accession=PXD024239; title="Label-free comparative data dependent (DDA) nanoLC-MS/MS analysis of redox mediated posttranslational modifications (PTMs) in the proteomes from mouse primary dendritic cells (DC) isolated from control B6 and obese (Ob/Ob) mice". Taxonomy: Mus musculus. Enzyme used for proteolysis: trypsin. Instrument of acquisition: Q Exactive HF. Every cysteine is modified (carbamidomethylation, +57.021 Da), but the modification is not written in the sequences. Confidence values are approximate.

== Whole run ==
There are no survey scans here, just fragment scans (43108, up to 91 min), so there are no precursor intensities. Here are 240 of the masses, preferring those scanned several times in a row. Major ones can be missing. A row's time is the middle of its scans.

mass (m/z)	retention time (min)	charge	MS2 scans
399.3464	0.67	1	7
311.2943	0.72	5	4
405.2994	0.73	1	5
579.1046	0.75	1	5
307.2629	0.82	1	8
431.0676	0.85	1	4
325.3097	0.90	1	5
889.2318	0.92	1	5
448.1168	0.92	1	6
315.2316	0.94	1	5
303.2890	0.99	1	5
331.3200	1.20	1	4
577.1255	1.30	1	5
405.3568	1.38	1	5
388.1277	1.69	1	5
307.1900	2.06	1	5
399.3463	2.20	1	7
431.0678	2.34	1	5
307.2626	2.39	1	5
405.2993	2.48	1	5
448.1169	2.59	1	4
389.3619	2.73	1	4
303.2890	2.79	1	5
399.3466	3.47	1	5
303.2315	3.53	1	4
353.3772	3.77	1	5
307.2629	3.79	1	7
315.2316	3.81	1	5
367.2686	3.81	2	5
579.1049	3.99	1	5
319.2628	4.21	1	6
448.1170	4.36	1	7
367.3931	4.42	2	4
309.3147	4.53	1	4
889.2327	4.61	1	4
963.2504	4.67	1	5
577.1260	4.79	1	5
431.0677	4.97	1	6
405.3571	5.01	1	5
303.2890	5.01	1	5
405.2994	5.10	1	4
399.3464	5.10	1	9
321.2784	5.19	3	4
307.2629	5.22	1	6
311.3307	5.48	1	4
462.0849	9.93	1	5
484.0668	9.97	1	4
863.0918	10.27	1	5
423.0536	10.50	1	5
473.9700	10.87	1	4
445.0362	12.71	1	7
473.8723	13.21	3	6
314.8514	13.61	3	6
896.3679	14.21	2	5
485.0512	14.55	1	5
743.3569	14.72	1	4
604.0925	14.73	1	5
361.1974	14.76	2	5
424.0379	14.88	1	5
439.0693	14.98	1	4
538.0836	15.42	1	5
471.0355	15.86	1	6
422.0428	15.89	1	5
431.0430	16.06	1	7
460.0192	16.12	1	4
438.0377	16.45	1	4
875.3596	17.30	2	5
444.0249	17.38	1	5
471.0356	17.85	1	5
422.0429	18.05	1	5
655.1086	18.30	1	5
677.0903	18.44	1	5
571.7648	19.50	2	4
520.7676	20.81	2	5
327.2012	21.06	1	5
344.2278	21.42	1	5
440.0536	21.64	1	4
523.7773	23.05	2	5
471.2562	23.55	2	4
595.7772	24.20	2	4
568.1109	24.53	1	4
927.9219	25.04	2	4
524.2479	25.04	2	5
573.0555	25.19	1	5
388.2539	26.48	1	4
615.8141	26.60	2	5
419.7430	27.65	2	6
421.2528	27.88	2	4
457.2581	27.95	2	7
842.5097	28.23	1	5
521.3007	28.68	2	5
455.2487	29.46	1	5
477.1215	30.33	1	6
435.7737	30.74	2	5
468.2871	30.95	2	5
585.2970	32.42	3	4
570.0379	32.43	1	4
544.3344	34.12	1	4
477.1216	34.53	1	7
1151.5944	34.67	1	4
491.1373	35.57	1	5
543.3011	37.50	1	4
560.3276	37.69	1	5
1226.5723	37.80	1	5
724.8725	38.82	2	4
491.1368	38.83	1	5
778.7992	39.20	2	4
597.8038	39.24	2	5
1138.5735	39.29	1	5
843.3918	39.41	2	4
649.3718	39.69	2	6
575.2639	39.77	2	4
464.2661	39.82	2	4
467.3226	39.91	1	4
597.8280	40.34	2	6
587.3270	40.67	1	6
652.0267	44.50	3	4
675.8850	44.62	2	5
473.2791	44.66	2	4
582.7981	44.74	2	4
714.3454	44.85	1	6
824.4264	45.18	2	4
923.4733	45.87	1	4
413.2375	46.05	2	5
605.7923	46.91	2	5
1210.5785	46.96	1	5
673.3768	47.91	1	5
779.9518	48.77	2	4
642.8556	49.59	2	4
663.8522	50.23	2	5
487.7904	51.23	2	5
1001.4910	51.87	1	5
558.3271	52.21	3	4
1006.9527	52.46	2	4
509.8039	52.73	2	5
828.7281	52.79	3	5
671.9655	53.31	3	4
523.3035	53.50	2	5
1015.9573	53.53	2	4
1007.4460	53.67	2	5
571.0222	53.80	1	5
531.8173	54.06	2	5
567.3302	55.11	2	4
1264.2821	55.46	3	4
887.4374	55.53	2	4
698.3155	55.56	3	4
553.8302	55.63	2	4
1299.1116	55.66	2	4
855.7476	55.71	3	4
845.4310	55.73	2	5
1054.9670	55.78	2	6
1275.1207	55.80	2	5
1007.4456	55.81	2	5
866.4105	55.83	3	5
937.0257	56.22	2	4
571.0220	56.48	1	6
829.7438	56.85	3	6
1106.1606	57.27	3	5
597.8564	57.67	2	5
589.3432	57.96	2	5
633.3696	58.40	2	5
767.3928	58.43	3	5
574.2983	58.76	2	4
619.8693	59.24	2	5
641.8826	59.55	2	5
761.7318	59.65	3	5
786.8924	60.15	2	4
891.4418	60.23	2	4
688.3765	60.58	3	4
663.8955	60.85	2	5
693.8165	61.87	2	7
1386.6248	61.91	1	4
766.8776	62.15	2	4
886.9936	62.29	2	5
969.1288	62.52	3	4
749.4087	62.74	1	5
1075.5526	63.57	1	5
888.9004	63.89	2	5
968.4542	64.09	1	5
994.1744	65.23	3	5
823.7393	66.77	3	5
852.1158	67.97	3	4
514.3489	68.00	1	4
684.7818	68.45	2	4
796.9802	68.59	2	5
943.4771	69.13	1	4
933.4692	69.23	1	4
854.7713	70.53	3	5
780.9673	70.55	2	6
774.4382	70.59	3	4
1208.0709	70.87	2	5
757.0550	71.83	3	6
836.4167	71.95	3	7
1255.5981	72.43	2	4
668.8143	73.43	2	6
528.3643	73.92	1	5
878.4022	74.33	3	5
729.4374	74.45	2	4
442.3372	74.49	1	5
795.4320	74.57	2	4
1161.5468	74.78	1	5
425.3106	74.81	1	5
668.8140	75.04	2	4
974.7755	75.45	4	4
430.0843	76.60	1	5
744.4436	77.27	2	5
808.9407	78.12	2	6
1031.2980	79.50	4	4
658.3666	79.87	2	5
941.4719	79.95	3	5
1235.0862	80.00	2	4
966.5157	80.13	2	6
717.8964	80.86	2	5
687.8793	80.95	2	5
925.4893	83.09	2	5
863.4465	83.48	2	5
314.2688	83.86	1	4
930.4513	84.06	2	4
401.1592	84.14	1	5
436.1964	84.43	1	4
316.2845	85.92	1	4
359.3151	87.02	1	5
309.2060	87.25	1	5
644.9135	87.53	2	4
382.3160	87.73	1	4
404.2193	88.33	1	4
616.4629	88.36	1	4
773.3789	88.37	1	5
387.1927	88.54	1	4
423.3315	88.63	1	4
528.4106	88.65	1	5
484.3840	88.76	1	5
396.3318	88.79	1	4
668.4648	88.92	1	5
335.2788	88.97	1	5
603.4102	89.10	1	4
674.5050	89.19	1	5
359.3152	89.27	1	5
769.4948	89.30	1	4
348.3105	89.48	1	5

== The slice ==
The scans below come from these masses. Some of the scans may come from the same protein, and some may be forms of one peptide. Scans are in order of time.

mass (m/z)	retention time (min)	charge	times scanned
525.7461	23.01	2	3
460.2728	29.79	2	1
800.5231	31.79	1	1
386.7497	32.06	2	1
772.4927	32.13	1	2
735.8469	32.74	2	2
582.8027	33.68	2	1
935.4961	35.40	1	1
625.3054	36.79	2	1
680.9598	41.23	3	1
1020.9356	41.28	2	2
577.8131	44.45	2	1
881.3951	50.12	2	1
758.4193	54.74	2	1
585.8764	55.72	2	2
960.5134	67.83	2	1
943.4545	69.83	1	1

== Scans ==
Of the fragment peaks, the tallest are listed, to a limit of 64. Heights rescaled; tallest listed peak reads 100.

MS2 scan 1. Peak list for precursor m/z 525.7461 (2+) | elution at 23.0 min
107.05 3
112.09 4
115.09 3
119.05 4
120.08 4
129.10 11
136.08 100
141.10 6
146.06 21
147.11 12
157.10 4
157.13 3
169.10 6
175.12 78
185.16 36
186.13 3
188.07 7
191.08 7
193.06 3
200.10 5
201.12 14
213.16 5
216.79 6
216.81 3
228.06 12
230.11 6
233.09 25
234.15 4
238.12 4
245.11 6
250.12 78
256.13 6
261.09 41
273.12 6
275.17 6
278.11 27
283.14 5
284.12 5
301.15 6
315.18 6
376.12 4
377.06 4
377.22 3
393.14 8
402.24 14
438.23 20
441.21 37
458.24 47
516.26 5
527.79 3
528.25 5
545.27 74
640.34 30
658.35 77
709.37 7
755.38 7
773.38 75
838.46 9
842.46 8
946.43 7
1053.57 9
Suggested sequence: NYDISPADR, secure, 99%
Matched peaks: 112.09 (imm. R-17), 136.08 (imm. Y), 141.10 (int. PA-28), 169.10 (int. PA), 175.12 (y1), 201.12 (int. IS), 238.12 (int. SPA-18), 250.12 (a2), 256.13 (int. SPA), 261.09 (b2-17), 273.12 (y2-17), 278.11 (b2), 284.12 (int. PAD), 376.12 (b3-17), 393.14 (b3), 441.21 (y4-17), 458.24 (y4), 545.27 (y5), 640.34 (y6-18), 658.35 (y6), 773.38 (y7)

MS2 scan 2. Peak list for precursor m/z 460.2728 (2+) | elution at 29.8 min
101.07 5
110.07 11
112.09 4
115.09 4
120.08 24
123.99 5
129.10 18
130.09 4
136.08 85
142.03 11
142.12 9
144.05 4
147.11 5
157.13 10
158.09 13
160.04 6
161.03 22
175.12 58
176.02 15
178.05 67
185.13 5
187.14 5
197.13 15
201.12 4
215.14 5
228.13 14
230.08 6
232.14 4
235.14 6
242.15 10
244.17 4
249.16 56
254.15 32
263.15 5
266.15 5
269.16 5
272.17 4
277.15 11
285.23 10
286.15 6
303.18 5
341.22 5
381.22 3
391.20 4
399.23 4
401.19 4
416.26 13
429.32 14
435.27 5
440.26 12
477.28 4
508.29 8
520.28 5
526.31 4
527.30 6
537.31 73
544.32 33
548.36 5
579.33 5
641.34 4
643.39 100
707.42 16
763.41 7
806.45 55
Suggested sequence: IYVQLQR, secure, 99%
Matched peaks: 101.07 (imm. Q), 112.09 (imm. R-17), 136.08 (imm. Y), 158.09 (y1-17), 175.12 (y1), 228.13 (int. VQ), 242.15 (int. QL), 249.16 (a2), 277.15 (b2), 286.15 (y2-17), 303.18 (y2), 341.22 (int. VQL), 391.20 (int. YVQ), 399.23 (y3-17), 416.26 (y3), 526.31 (y4-18), 527.30 (y4-17), 544.32 (y4), 643.39 (y5), 806.45 (y6)

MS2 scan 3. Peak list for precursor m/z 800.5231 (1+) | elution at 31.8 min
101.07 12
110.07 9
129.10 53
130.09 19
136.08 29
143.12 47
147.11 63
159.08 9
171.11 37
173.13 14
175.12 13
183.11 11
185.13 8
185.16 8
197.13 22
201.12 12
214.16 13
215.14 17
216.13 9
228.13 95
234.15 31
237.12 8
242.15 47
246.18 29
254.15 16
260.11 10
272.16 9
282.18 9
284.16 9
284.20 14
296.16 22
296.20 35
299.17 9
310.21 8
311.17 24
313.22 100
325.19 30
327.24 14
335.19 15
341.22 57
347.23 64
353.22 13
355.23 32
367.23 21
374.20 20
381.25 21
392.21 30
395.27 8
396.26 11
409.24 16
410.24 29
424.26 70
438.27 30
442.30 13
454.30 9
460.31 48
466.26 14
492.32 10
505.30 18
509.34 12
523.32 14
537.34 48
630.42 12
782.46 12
Suggested sequence: VAGILTVK, secure, 98%
Matched peaks: 129.10 (y1-18), 143.12 (a2), 147.11 (y1), 171.11 (b2), 228.13 (b3), 242.15 (int. AGI), 246.18 (y2), 284.20 (int. GIL), 313.22 (a4), 341.22 (b4), 347.23 (y3), 355.23 (int. AGIL), 442.30 (y4-18), 454.30 (b5), 460.31 (y4), 537.34 (b6-18), 630.42 (y6)

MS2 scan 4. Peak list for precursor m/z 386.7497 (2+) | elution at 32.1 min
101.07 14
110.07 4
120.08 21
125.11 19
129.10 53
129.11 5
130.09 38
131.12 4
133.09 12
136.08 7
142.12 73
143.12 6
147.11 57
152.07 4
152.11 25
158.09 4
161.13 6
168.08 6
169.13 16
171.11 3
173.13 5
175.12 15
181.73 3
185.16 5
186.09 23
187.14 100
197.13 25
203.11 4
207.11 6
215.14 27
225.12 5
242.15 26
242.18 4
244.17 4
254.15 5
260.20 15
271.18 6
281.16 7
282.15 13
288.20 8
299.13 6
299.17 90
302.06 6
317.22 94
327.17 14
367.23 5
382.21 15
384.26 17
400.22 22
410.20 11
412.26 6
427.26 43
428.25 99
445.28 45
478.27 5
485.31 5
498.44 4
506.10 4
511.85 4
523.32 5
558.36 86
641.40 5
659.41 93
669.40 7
Suggested sequence: LTIQGLK, secure, 99%
Matched peaks: 101.07 (imm. Q), 129.10 (y1-18), 130.09 (y1-17), 143.12 (int. GL-28), 147.11 (y1), 158.09 (int. QG-28), 171.11 (int. GL), 186.09 (int. QG), 187.14 (a2), 197.13 (b2-18), 215.14 (b2), 242.15 (int. IQ), 260.20 (y2), 299.17 (int. IQG), 317.22 (y3), 400.22 (int. TIQG), 412.26 (int. IQGL), 427.26 (y4-18), 428.25 (y4-17), 445.28 (y4), 558.36 (y5), 641.40 (y6-18), 659.41 (y6)

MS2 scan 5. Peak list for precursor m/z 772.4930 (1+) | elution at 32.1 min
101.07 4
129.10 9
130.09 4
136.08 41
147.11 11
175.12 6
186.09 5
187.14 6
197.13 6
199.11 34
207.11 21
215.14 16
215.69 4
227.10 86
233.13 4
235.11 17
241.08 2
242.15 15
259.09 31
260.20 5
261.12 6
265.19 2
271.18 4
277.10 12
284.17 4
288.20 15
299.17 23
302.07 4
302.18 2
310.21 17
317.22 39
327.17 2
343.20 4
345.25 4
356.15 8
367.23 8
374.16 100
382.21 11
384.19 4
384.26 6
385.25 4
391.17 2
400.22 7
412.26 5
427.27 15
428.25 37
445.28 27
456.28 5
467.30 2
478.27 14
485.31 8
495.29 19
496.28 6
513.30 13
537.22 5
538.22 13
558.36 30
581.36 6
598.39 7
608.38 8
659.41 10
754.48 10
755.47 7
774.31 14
Same neutral mass as scan 4, in a different charge state and at about the same time. Shared peaks include that scan's b2, y1, y2, y3, y4, y5 and y6.
Suggested sequence: LTIQGLK, secure, 99%
Matched peaks: 101.07 (imm. Q), 129.10 (y1-18), 147.11 (y1), 187.14 (a2), 215.14 (b2), 260.20 (y2), 299.17 (int. IQG), 317.22 (y3), 343.20 (int. TIQ), 400.22 (int. TIQG), 412.26 (int. IQGL), 427.27 (y4-18), 428.25 (y4-17), 445.28 (y4), 456.28 (b4), 485.31 (a5), 495.29 (b5-18), 496.28 (b5-17), 513.30 (b5), 558.36 (y5), 608.38 (b6-18), 659.41 (y6), 754.48 (precursor-18), 755.47 (precursor-17)

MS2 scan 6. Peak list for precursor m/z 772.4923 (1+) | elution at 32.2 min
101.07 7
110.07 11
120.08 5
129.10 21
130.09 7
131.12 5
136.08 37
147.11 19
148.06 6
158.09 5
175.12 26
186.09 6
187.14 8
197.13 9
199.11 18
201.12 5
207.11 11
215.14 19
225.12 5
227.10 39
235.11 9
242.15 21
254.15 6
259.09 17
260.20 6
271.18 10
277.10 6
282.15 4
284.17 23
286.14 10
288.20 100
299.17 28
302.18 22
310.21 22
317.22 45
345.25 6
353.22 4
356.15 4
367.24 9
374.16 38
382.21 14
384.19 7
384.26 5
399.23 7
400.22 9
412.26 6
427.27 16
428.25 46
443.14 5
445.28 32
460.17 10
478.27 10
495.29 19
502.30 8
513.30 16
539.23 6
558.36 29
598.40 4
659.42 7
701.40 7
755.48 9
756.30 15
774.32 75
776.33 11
The same neutral mass as scan 4, at another charge and at about the same time. Recurring here: scan 4's b2, y1, y2, y3, y4 and y5.
Suggested sequence: LTIQGLK, secure, 99%
Matched peaks: 101.07 (imm. Q), 129.10 (y1-18), 147.11 (y1), 187.14 (a2), 215.14 (b2), 260.20 (y2), 299.17 (int. IQG), 317.22 (y3), 400.22 (int. TIQG), 412.26 (int. IQGL), 427.27 (y4-18), 428.25 (y4-17), 445.28 (y4), 495.29 (b5-18), 513.30 (b5), 558.36 (y5)

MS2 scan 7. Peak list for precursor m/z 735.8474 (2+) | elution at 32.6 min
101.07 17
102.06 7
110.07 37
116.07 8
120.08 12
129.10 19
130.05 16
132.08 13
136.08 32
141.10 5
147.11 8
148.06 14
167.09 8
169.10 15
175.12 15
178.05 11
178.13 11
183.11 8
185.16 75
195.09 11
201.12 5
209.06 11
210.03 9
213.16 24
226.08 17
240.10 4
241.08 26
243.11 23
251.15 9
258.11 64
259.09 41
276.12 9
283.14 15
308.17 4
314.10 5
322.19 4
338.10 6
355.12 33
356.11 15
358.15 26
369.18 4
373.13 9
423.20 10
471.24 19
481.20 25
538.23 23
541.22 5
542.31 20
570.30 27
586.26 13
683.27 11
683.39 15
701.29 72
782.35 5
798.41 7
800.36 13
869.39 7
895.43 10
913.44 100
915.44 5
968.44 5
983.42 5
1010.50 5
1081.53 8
Suggested sequence: IVYGHLDDPANQE, secure, 99%
Matched peaks: 101.07 (imm. Q), 102.06 (imm. E), 110.07 (imm. H), 130.05 (y1-18), 136.08 (imm. Y), 141.10 (int. PA-28), 148.06 (y1), 167.09 (int. GH-28), 169.10 (int. PA), 185.16 (a2), 195.09 (int. GH), 213.16 (b2), 243.11 (int. NQ), 251.15 (int. HL), 258.11 (y2-18), 259.09 (y2-17), 276.12 (y2), 283.14 (int. PAN), 308.17 (int. GHL), 358.15 (int. YGH), 373.13 (y3-17), 423.20 (int. GHLD), 471.24 (int. YGHL), 481.20 (int. HLDD), 541.22 (y5-17), 542.31 (a5), 570.30 (b5), 683.39 (b6), 798.41 (b7), 895.43 (b8-18), 913.44 (b8), 1010.50 (b9), 1081.53 (b10)

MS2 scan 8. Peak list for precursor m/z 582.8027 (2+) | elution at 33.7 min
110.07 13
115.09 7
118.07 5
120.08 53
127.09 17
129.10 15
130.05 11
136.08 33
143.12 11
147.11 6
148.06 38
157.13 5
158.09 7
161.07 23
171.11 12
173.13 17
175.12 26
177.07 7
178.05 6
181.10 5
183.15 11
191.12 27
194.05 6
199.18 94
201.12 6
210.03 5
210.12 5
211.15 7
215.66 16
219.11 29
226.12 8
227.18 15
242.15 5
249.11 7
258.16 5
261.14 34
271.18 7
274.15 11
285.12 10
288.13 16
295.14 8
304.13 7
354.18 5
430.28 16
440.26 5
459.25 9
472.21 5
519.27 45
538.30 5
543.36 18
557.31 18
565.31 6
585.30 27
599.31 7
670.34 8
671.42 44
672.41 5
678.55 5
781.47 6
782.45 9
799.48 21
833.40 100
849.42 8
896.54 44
Suggested sequence: unknown

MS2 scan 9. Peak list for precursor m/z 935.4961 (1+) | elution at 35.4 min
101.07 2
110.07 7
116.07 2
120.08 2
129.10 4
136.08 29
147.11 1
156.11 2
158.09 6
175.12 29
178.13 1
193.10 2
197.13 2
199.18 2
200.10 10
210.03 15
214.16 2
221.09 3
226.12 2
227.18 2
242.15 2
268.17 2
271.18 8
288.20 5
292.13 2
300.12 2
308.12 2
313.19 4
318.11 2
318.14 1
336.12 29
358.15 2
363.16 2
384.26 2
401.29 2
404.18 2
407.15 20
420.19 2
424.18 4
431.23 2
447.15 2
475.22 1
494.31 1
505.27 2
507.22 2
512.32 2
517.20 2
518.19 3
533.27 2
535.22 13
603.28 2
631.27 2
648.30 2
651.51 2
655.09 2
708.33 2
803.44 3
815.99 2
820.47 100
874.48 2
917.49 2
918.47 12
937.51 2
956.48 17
Suggested sequence: DGYAQILR, secure, 99%
Matched peaks: 101.07 (imm. Q), 136.08 (imm. Y), 175.12 (y1), 193.10 (int. GY-28), 199.18 (int. IL-28), 200.10 (int. AQ), 214.16 (int. QI-28), 221.09 (int. GY), 227.18 (int. IL), 242.15 (int. QI), 288.20 (y2), 292.13 (int. GYA), 308.12 (a3), 313.19 (int. AQI), 336.12 (b3), 363.16 (int. YAQ), 401.29 (y3), 407.15 (b4), 420.19 (int. GYAQ), 507.22 (a5), 512.32 (y4-17), 517.20 (b5-18), 518.19 (b5-17), 535.22 (b5), 631.27 (b6-17), 648.30 (b6), 803.44 (y7-17), 820.47 (y7), 917.49 (precursor-18), 918.47 (precursor-17)

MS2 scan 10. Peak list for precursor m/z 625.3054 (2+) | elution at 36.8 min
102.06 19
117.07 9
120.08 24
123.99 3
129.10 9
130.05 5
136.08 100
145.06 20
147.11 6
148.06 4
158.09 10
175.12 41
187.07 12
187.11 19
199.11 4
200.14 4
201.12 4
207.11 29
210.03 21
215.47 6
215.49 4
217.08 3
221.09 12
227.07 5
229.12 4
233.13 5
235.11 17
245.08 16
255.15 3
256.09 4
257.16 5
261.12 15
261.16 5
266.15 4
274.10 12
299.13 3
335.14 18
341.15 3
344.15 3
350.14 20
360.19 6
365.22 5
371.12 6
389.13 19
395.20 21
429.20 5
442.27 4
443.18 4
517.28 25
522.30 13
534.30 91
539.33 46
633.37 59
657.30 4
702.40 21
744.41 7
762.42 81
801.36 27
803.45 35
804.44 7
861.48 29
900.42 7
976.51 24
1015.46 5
Suggested sequence: SGEDVEVPYVR, secure, 99%
Matched peaks: 102.06 (imm. E), 117.07 (a2), 136.08 (imm. Y), 145.06 (b2), 158.09 (y1-17), 175.12 (y1), 187.07 (int. GE), 201.12 (int. VE-28), 217.08 (int. ED-28), 227.07 (int. ED-18), 229.12 (int. VE), 233.13 (int. PY-28), 245.08 (int. ED), 256.09 (b3-18), 257.16 (y2-17), 261.12 (int. PY), 274.10 (b3), 344.15 (int. EDV), 360.19 (int. VPY), 371.12 (b4-18), 389.13 (b4), 517.28 (y4-17), 534.30 (y4), 633.37 (y5), 744.41 (y6-18), 762.42 (y6), 861.48 (y7), 976.51 (y8)

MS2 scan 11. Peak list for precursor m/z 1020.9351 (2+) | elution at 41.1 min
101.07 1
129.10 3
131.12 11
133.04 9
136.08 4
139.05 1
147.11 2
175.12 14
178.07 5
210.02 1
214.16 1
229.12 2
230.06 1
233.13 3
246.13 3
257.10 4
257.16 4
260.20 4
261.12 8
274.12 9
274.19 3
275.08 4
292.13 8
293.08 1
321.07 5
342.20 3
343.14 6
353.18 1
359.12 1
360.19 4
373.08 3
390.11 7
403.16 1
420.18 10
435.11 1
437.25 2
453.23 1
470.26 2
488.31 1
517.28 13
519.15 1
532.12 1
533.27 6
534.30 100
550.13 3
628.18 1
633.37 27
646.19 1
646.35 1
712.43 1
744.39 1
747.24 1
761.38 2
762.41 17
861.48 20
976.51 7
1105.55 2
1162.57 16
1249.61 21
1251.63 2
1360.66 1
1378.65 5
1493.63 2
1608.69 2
Against scan 10, this peptide measures about 791.26 Da heavier. The peaks in common include scan 10's y1, y4, y5, y6, y7 and y8.
Suggested sequence: LCCNDESGEDVEVPYVR, secure, 99%
Matched peaks: 133.04 (imm. C(cam)), 136.08 (imm. Y), 175.12 (y1), 229.12 (int. VE), 233.13 (int. PY-28), 246.13 (a2), 257.16 (y2-17), 261.12 (int. PY), 274.12 (b2), 274.19 (y2), 275.08 (int. CN), 293.08 (int. CC-28), 321.07 (int. CC), 359.12 (int. NDE), 360.19 (int. VPY), 437.25 (y3), 517.28 (y4-17), 519.15 (int. CNDE), 534.30 (y4), 550.13 (int. CCND), 633.37 (y5), 646.19 (b5-17), 762.41 (y6), 861.48 (y7), 976.51 (y8), 1105.55 (y9), 1162.57 (y10), 1249.61 (y11), 1378.65 (y12)

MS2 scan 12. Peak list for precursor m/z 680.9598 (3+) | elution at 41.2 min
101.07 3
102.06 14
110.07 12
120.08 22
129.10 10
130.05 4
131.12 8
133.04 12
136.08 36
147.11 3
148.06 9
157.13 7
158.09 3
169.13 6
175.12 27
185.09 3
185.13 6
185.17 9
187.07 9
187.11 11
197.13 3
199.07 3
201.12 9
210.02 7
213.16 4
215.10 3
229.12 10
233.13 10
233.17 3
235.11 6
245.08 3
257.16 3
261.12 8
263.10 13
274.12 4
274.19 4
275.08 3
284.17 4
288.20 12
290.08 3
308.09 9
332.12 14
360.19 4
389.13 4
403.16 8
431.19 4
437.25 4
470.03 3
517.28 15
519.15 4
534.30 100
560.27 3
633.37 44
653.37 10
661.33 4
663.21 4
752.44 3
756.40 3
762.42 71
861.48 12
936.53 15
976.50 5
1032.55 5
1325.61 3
The same neutral mass as scan 11, at another charge and at about the same time. Recurring here: scan 11's y1, y2, y3, y4, y5, y6, y7 and y8.
Suggested sequence: LCCNDESGEDVEVPYVR, secure, 99%
Matched peaks: 102.06 (imm. E), 133.04 (imm. C(cam)), 136.08 (imm. Y), 158.09 (y1-17), 169.13 (int. VP-28), 175.12 (y1), 187.07 (int. GE), 187.11 (int. DV-28), 197.13 (int. VP), 201.12 (int. VE-28), 215.10 (int. DV), 229.12 (int. VE), 233.13 (int. PY-28), 245.08 (int. DE), 257.16 (y2-17), 261.12 (int. PY), 274.12 (b2), 274.19 (y2), 275.08 (int. CN), 360.19 (int. VPY), 437.25 (y3), 517.28 (y4-17), 519.15 (int. CNDE), 534.30 (y4), 633.37 (y5), 762.42 (y6), 861.48 (y7), 976.50 (y8)

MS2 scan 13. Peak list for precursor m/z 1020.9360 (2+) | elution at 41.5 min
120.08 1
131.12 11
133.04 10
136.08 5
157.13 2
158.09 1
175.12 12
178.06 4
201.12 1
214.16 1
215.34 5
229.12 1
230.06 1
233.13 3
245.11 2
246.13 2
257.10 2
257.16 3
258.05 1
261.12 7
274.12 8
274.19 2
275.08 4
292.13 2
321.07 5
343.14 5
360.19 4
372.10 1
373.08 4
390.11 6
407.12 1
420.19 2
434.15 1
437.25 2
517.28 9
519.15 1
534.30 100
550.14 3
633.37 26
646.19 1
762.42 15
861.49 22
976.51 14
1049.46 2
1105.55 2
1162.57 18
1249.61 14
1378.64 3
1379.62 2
Same neutral mass as scan 12, at another charge and at about the same time. Shared peaks include scan 12's y1, y2, y3, y4, y5, y6, y7 and y8.
Suggested sequence: LCCNDESGEDVEVPYVR, secure, 99%
Matched peaks: 133.04 (imm. C(cam)), 136.08 (imm. Y), 158.09 (y1-17), 175.12 (y1), 201.12 (int. VE-28), 229.12 (int. VE), 233.13 (int. PY-28), 246.13 (a2), 257.16 (y2-17), 261.12 (int. PY), 274.12 (b2), 274.19 (y2), 275.08 (int. CN), 321.07 (int. CC), 360.19 (int. VPY), 390.11 (int. CND), 434.15 (b3), 437.25 (y3), 517.28 (y4-17), 519.15 (int. CNDE), 534.30 (y4), 550.14 (int. CCND), 633.37 (y5), 646.19 (b5-17), 762.42 (y6), 861.49 (y7), 976.51 (y8), 1105.55 (y9), 1162.57 (y10), 1249.61 (y11), 1378.64 (y12)

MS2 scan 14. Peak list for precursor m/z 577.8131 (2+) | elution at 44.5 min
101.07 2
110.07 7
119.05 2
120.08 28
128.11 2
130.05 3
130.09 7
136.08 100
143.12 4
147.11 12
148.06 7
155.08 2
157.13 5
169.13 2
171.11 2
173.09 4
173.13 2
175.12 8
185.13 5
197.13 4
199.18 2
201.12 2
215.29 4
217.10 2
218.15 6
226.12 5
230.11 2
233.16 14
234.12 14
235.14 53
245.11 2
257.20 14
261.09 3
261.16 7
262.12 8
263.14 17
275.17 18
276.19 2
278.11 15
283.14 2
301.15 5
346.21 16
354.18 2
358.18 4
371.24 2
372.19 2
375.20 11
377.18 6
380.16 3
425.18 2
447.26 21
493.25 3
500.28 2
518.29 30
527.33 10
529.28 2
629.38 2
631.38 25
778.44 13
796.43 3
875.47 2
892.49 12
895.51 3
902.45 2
Suggested sequence: VYNFLATAGAK, secure, 99%
Matched peaks: 120.08 (imm. F), 130.09 (y1-17), 136.08 (imm. Y), 147.11 (y1), 155.08 (int. AT-18), 157.13 (int. LA-28), 173.09 (int. AT), 185.13 (int. LA), 201.12 (y2-17), 218.15 (y2), 230.11 (int. TAG), 233.16 (int. FL-28), 234.12 (int. NF-28), 235.14 (a2), 261.16 (int. FL), 262.12 (int. NF), 263.14 (b2), 275.17 (y3), 278.11 (int. YN), 301.15 (int. ATAG), 346.21 (y4), 375.20 (int. NFL), 377.18 (b3), 425.18 (int. YNF), 447.26 (y5), 500.28 (y6-18), 518.29 (y6), 631.38 (y7), 778.44 (y8), 892.49 (y9)

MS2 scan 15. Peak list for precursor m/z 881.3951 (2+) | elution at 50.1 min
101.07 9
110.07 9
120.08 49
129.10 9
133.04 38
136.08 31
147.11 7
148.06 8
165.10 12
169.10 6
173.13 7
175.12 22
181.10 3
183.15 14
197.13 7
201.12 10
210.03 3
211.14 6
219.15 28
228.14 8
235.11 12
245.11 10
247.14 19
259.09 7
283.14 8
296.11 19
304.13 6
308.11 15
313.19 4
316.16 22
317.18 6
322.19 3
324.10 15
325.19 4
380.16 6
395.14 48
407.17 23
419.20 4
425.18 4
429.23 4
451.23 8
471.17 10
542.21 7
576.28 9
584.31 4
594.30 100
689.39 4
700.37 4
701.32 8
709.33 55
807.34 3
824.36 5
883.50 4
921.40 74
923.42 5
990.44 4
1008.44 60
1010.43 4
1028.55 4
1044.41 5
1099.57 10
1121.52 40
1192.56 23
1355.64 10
Suggested sequence: VFCYALSPDDGTNFR, secure, 99%
Matched peaks: 120.08 (imm. F), 133.04 (imm. C(cam)), 136.08 (imm. Y), 173.13 (int. LS-28), 175.12 (y1), 201.12 (int. LS), 219.15 (a2), 235.11 (int. YA), 247.14 (b2), 296.11 (int. CY-28), 308.11 (int. FC), 322.19 (y2), 324.10 (int. CY), 395.14 (int. CYA), 407.17 (b3), 419.20 (y3-17), 471.17 (int. FCY), 542.21 (int. FCYA), 594.30 (y5), 709.33 (y6), 807.34 (y7-17), 824.36 (y7), 921.40 (y8), 1008.44 (y9), 1121.52 (y10), 1192.56 (y11)

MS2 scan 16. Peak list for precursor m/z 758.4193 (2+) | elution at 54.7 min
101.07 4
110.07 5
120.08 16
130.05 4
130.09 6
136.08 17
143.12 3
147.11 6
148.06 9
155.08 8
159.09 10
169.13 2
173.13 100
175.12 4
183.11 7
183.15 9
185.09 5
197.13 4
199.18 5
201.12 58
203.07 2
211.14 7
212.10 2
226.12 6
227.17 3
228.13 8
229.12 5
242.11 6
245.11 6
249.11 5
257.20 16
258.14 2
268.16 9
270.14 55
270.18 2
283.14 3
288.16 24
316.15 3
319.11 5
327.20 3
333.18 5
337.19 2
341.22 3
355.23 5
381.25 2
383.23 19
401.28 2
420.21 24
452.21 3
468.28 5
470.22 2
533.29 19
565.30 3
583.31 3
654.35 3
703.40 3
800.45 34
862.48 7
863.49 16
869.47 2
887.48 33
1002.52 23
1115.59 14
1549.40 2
Suggested sequence: SISIIDSPGILSGEK, secure, 99%
Matched peaks: 130.09 (y1-17), 147.11 (y1), 155.08 (int. PG), 173.13 (a2), 183.11 (b2-18), 185.09 (int. SP), 199.18 (int. II-28), 201.12 (b2), 203.07 (int. DS), 227.17 (int. II), 229.12 (int. ID), 242.11 (int. SPG), 258.14 (y2-18), 268.16 (int. PGI), 270.14 (b3-18), 288.16 (b3), 316.15 (y3-17), 333.18 (y3), 381.25 (int. PGIL), 383.23 (b4-18), 420.21 (y4), 468.28 (int. PGILS), 533.29 (y5), 703.40 (y7), 800.45 (y8), 869.47 (y9-18), 887.48 (y9), 1002.52 (y10), 1115.59 (y11)

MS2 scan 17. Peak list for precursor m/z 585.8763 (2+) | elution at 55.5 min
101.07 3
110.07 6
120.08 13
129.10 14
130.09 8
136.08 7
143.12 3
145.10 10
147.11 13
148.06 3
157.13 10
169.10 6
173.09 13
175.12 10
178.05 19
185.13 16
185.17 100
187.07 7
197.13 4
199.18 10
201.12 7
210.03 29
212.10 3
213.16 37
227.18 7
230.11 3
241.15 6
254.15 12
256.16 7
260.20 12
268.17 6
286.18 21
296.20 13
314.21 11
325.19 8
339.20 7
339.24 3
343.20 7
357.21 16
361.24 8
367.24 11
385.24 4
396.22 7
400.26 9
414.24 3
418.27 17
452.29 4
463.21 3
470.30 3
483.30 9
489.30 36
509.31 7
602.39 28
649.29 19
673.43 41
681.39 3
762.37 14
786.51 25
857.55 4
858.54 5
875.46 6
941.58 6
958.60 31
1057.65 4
Suggested sequence: IVTALAIAGTLK, secure, 99%
Matched peaks: 129.10 (y1-18), 130.09 (y1-17), 145.10 (int. TA-28), 147.11 (y1), 157.13 (int. AL-28), 173.09 (int. TA), 185.13 (int. AL), 185.17 (a2), 201.12 (int. VT), 212.10 (int. AGT-18), 213.16 (b2), 230.11 (int. AGT), 256.16 (int. ALA), 260.20 (y2), 268.17 (int. TAL-18), 286.18 (int. TAL), 296.20 (b3-18), 314.21 (b3), 343.20 (int. IAGT), 357.21 (int. TALA), 361.24 (y3), 367.24 (b4-18), 385.24 (b4), 400.26 (y4-18), 418.27 (y4), 489.30 (y5), 602.39 (y6), 673.43 (y7), 786.51 (y8), 857.55 (y9), 958.60 (y10)

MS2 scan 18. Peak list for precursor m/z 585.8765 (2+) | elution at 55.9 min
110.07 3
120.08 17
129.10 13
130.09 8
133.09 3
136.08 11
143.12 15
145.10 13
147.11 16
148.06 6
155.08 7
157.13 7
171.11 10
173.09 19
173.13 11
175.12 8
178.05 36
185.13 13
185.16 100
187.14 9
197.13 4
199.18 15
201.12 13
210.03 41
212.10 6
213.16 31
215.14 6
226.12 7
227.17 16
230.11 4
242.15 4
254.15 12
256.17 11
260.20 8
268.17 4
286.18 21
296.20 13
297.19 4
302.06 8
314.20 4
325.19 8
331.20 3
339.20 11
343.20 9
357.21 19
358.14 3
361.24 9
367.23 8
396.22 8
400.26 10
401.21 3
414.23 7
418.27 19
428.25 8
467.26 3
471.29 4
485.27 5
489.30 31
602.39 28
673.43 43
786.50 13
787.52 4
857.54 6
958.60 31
Same precursor as scan 17 and at about the same time. The peaks in common include scan 17's y3, y4, y5, y6, y7, y8, y9 and y10.
Suggested sequence: IVTALAIAGTLK, secure, 99%
Matched peaks: 129.10 (y1-18), 130.09 (y1-17), 145.10 (int. TA-28), 147.11 (y1), 155.08 (int. TA-18), 157.13 (int. AL-28), 173.09 (int. TA), 173.13 (int. VT-28), 185.13 (int. AL), 185.16 (a2), 187.14 (int. TL-28), 197.13 (int. TL-18), 201.12 (int. VT), 212.10 (int. AGT-18), 213.16 (b2), 215.14 (int. TL), 230.11 (int. AGT), 242.15 (int. IAG), 256.17 (int. ALA), 260.20 (y2), 268.17 (int. TAL-18), 286.18 (int. TAL), 296.20 (b3-18), 314.20 (b3), 343.20 (int. IAGT), 357.21 (int. TALA), 361.24 (y3), 367.23 (b4-18), 400.26 (y4-18), 418.27 (y4), 471.29 (y5-18), 489.30 (y5), 602.39 (y6), 673.43 (y7), 786.50 (y8), 857.54 (y9), 958.60 (y10)

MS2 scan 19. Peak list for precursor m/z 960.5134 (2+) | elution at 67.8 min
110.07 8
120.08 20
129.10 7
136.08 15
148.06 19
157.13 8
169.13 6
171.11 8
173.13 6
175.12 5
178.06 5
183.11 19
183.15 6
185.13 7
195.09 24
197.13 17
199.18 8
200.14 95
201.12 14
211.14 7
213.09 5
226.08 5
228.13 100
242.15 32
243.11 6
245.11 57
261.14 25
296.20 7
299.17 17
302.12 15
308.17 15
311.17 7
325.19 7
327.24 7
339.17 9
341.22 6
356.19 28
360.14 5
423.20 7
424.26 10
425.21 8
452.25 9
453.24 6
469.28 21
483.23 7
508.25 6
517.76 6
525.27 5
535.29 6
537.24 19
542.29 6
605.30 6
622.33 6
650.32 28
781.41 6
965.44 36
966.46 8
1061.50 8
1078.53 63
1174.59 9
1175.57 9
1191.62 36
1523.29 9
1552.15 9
Suggested sequence: GHLDNISNNLLIGAINIE, secure, 99%
Matched peaks: 110.07 (imm. H), 148.06 (y1), 195.09 (b2), 242.15 (int. IGA), 261.14 (y2), 299.17 (int. AIN), 308.17 (b3), 341.22 (int. NLL), 356.19 (int. GAIN), 423.20 (b4), 483.23 (b9^2), 537.24 (b5), 622.33 (a6), 650.32 (b6), 965.44 (b9), 1061.50 (b10-17), 1078.53 (b10), 1174.59 (b11-17), 1191.62 (b11)

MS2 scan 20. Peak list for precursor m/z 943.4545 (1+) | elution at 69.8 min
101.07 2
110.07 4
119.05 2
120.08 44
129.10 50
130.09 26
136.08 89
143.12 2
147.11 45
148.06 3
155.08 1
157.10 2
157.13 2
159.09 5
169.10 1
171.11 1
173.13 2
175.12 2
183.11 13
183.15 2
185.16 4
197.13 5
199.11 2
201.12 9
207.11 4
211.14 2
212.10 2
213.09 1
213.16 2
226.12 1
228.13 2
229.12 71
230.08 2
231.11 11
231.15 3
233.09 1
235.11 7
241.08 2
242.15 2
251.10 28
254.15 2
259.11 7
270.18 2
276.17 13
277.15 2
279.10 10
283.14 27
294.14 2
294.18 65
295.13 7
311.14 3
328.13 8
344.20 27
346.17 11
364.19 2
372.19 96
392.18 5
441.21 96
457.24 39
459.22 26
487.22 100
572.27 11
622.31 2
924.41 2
Suggested sequence: [Gln->pyro-Glu]-QFLDYFK, secure, 99%
Matched peaks: 101.07 (imm. Q), 120.08 (imm. F), 129.10 (y1-18), 136.08 (imm. Y), 147.11 (y1), 201.12 (int. LD-28), 229.12 (int. LD), 231.11 (a2), 251.10 (int. DY-28), 259.11 (b2), 276.17 (y2-18), 279.10 (int. DY), 283.14 (int. YF-28), 294.18 (y2), 311.14 (int. YF), 344.20 (a3), 372.19 (b3), 392.18 (int. LDY), 457.24 (y3), 459.22 (a4), 487.22 (b4), 572.27 (y4)

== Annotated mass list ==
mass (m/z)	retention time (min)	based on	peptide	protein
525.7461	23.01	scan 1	NYDISPADR	Uba1
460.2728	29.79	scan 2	IYVQLQR	Ehd4
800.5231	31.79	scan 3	VAGILTVK	Aco2
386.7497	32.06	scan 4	LTIQGLK	Aco2
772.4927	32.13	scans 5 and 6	LTIQGLK	Aco2
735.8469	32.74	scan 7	IVYGHLDDPANQE	Aco2
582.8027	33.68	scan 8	no label	-
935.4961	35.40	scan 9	DGYAQILR	Aco2
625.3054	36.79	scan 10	SGEDVEVPYVR	Uba1
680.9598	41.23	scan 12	LCCNDESGEDVEVPYVR	Uba1
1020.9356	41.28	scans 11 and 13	LCCNDESGEDVEVPYVR	Uba1
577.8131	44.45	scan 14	VYNFLATAGAK	Aco2
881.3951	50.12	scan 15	VFCYALSPDDGTNFR	Ogt
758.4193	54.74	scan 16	SISIIDSPGILSGEK	Ehd4
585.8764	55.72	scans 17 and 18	IVTALAIAGTLK	Aco2
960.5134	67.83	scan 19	GHLDNISNNLLIGAINIE	Aco2
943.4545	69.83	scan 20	[Gln->pyro-Glu]-QFLDYFK	Uba1 (or a close relative)

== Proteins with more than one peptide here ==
- Scans 1, 10, 11, 12, 13 and 20: 4 peptides of Ubiquitin-like modifier-activating enzyme 1 (Uba1, Q02053). These scans cover residues 872-880, 974-980 and 1038-1054 of its 1058 residues. 1 of the peptides could also come from a close relative.
- Scans 2 and 16: 2 peptides of EH domain-containing protein 4 (Ehd4, Q9EQP2). These scans cover residues 151-165 and 341-347 of its 541 residues.
- Scans 3, 4, 5, 6, 7, 9, 14, 17, 18 and 19: 7 peptides of Aconitate hydratase, mitochondrial (Aco2, Q99KI0). These scans cover residues 69-81, 150-160, 251-258, 430-437, 495-506, 608-625 and 724-730 of its 780 residues.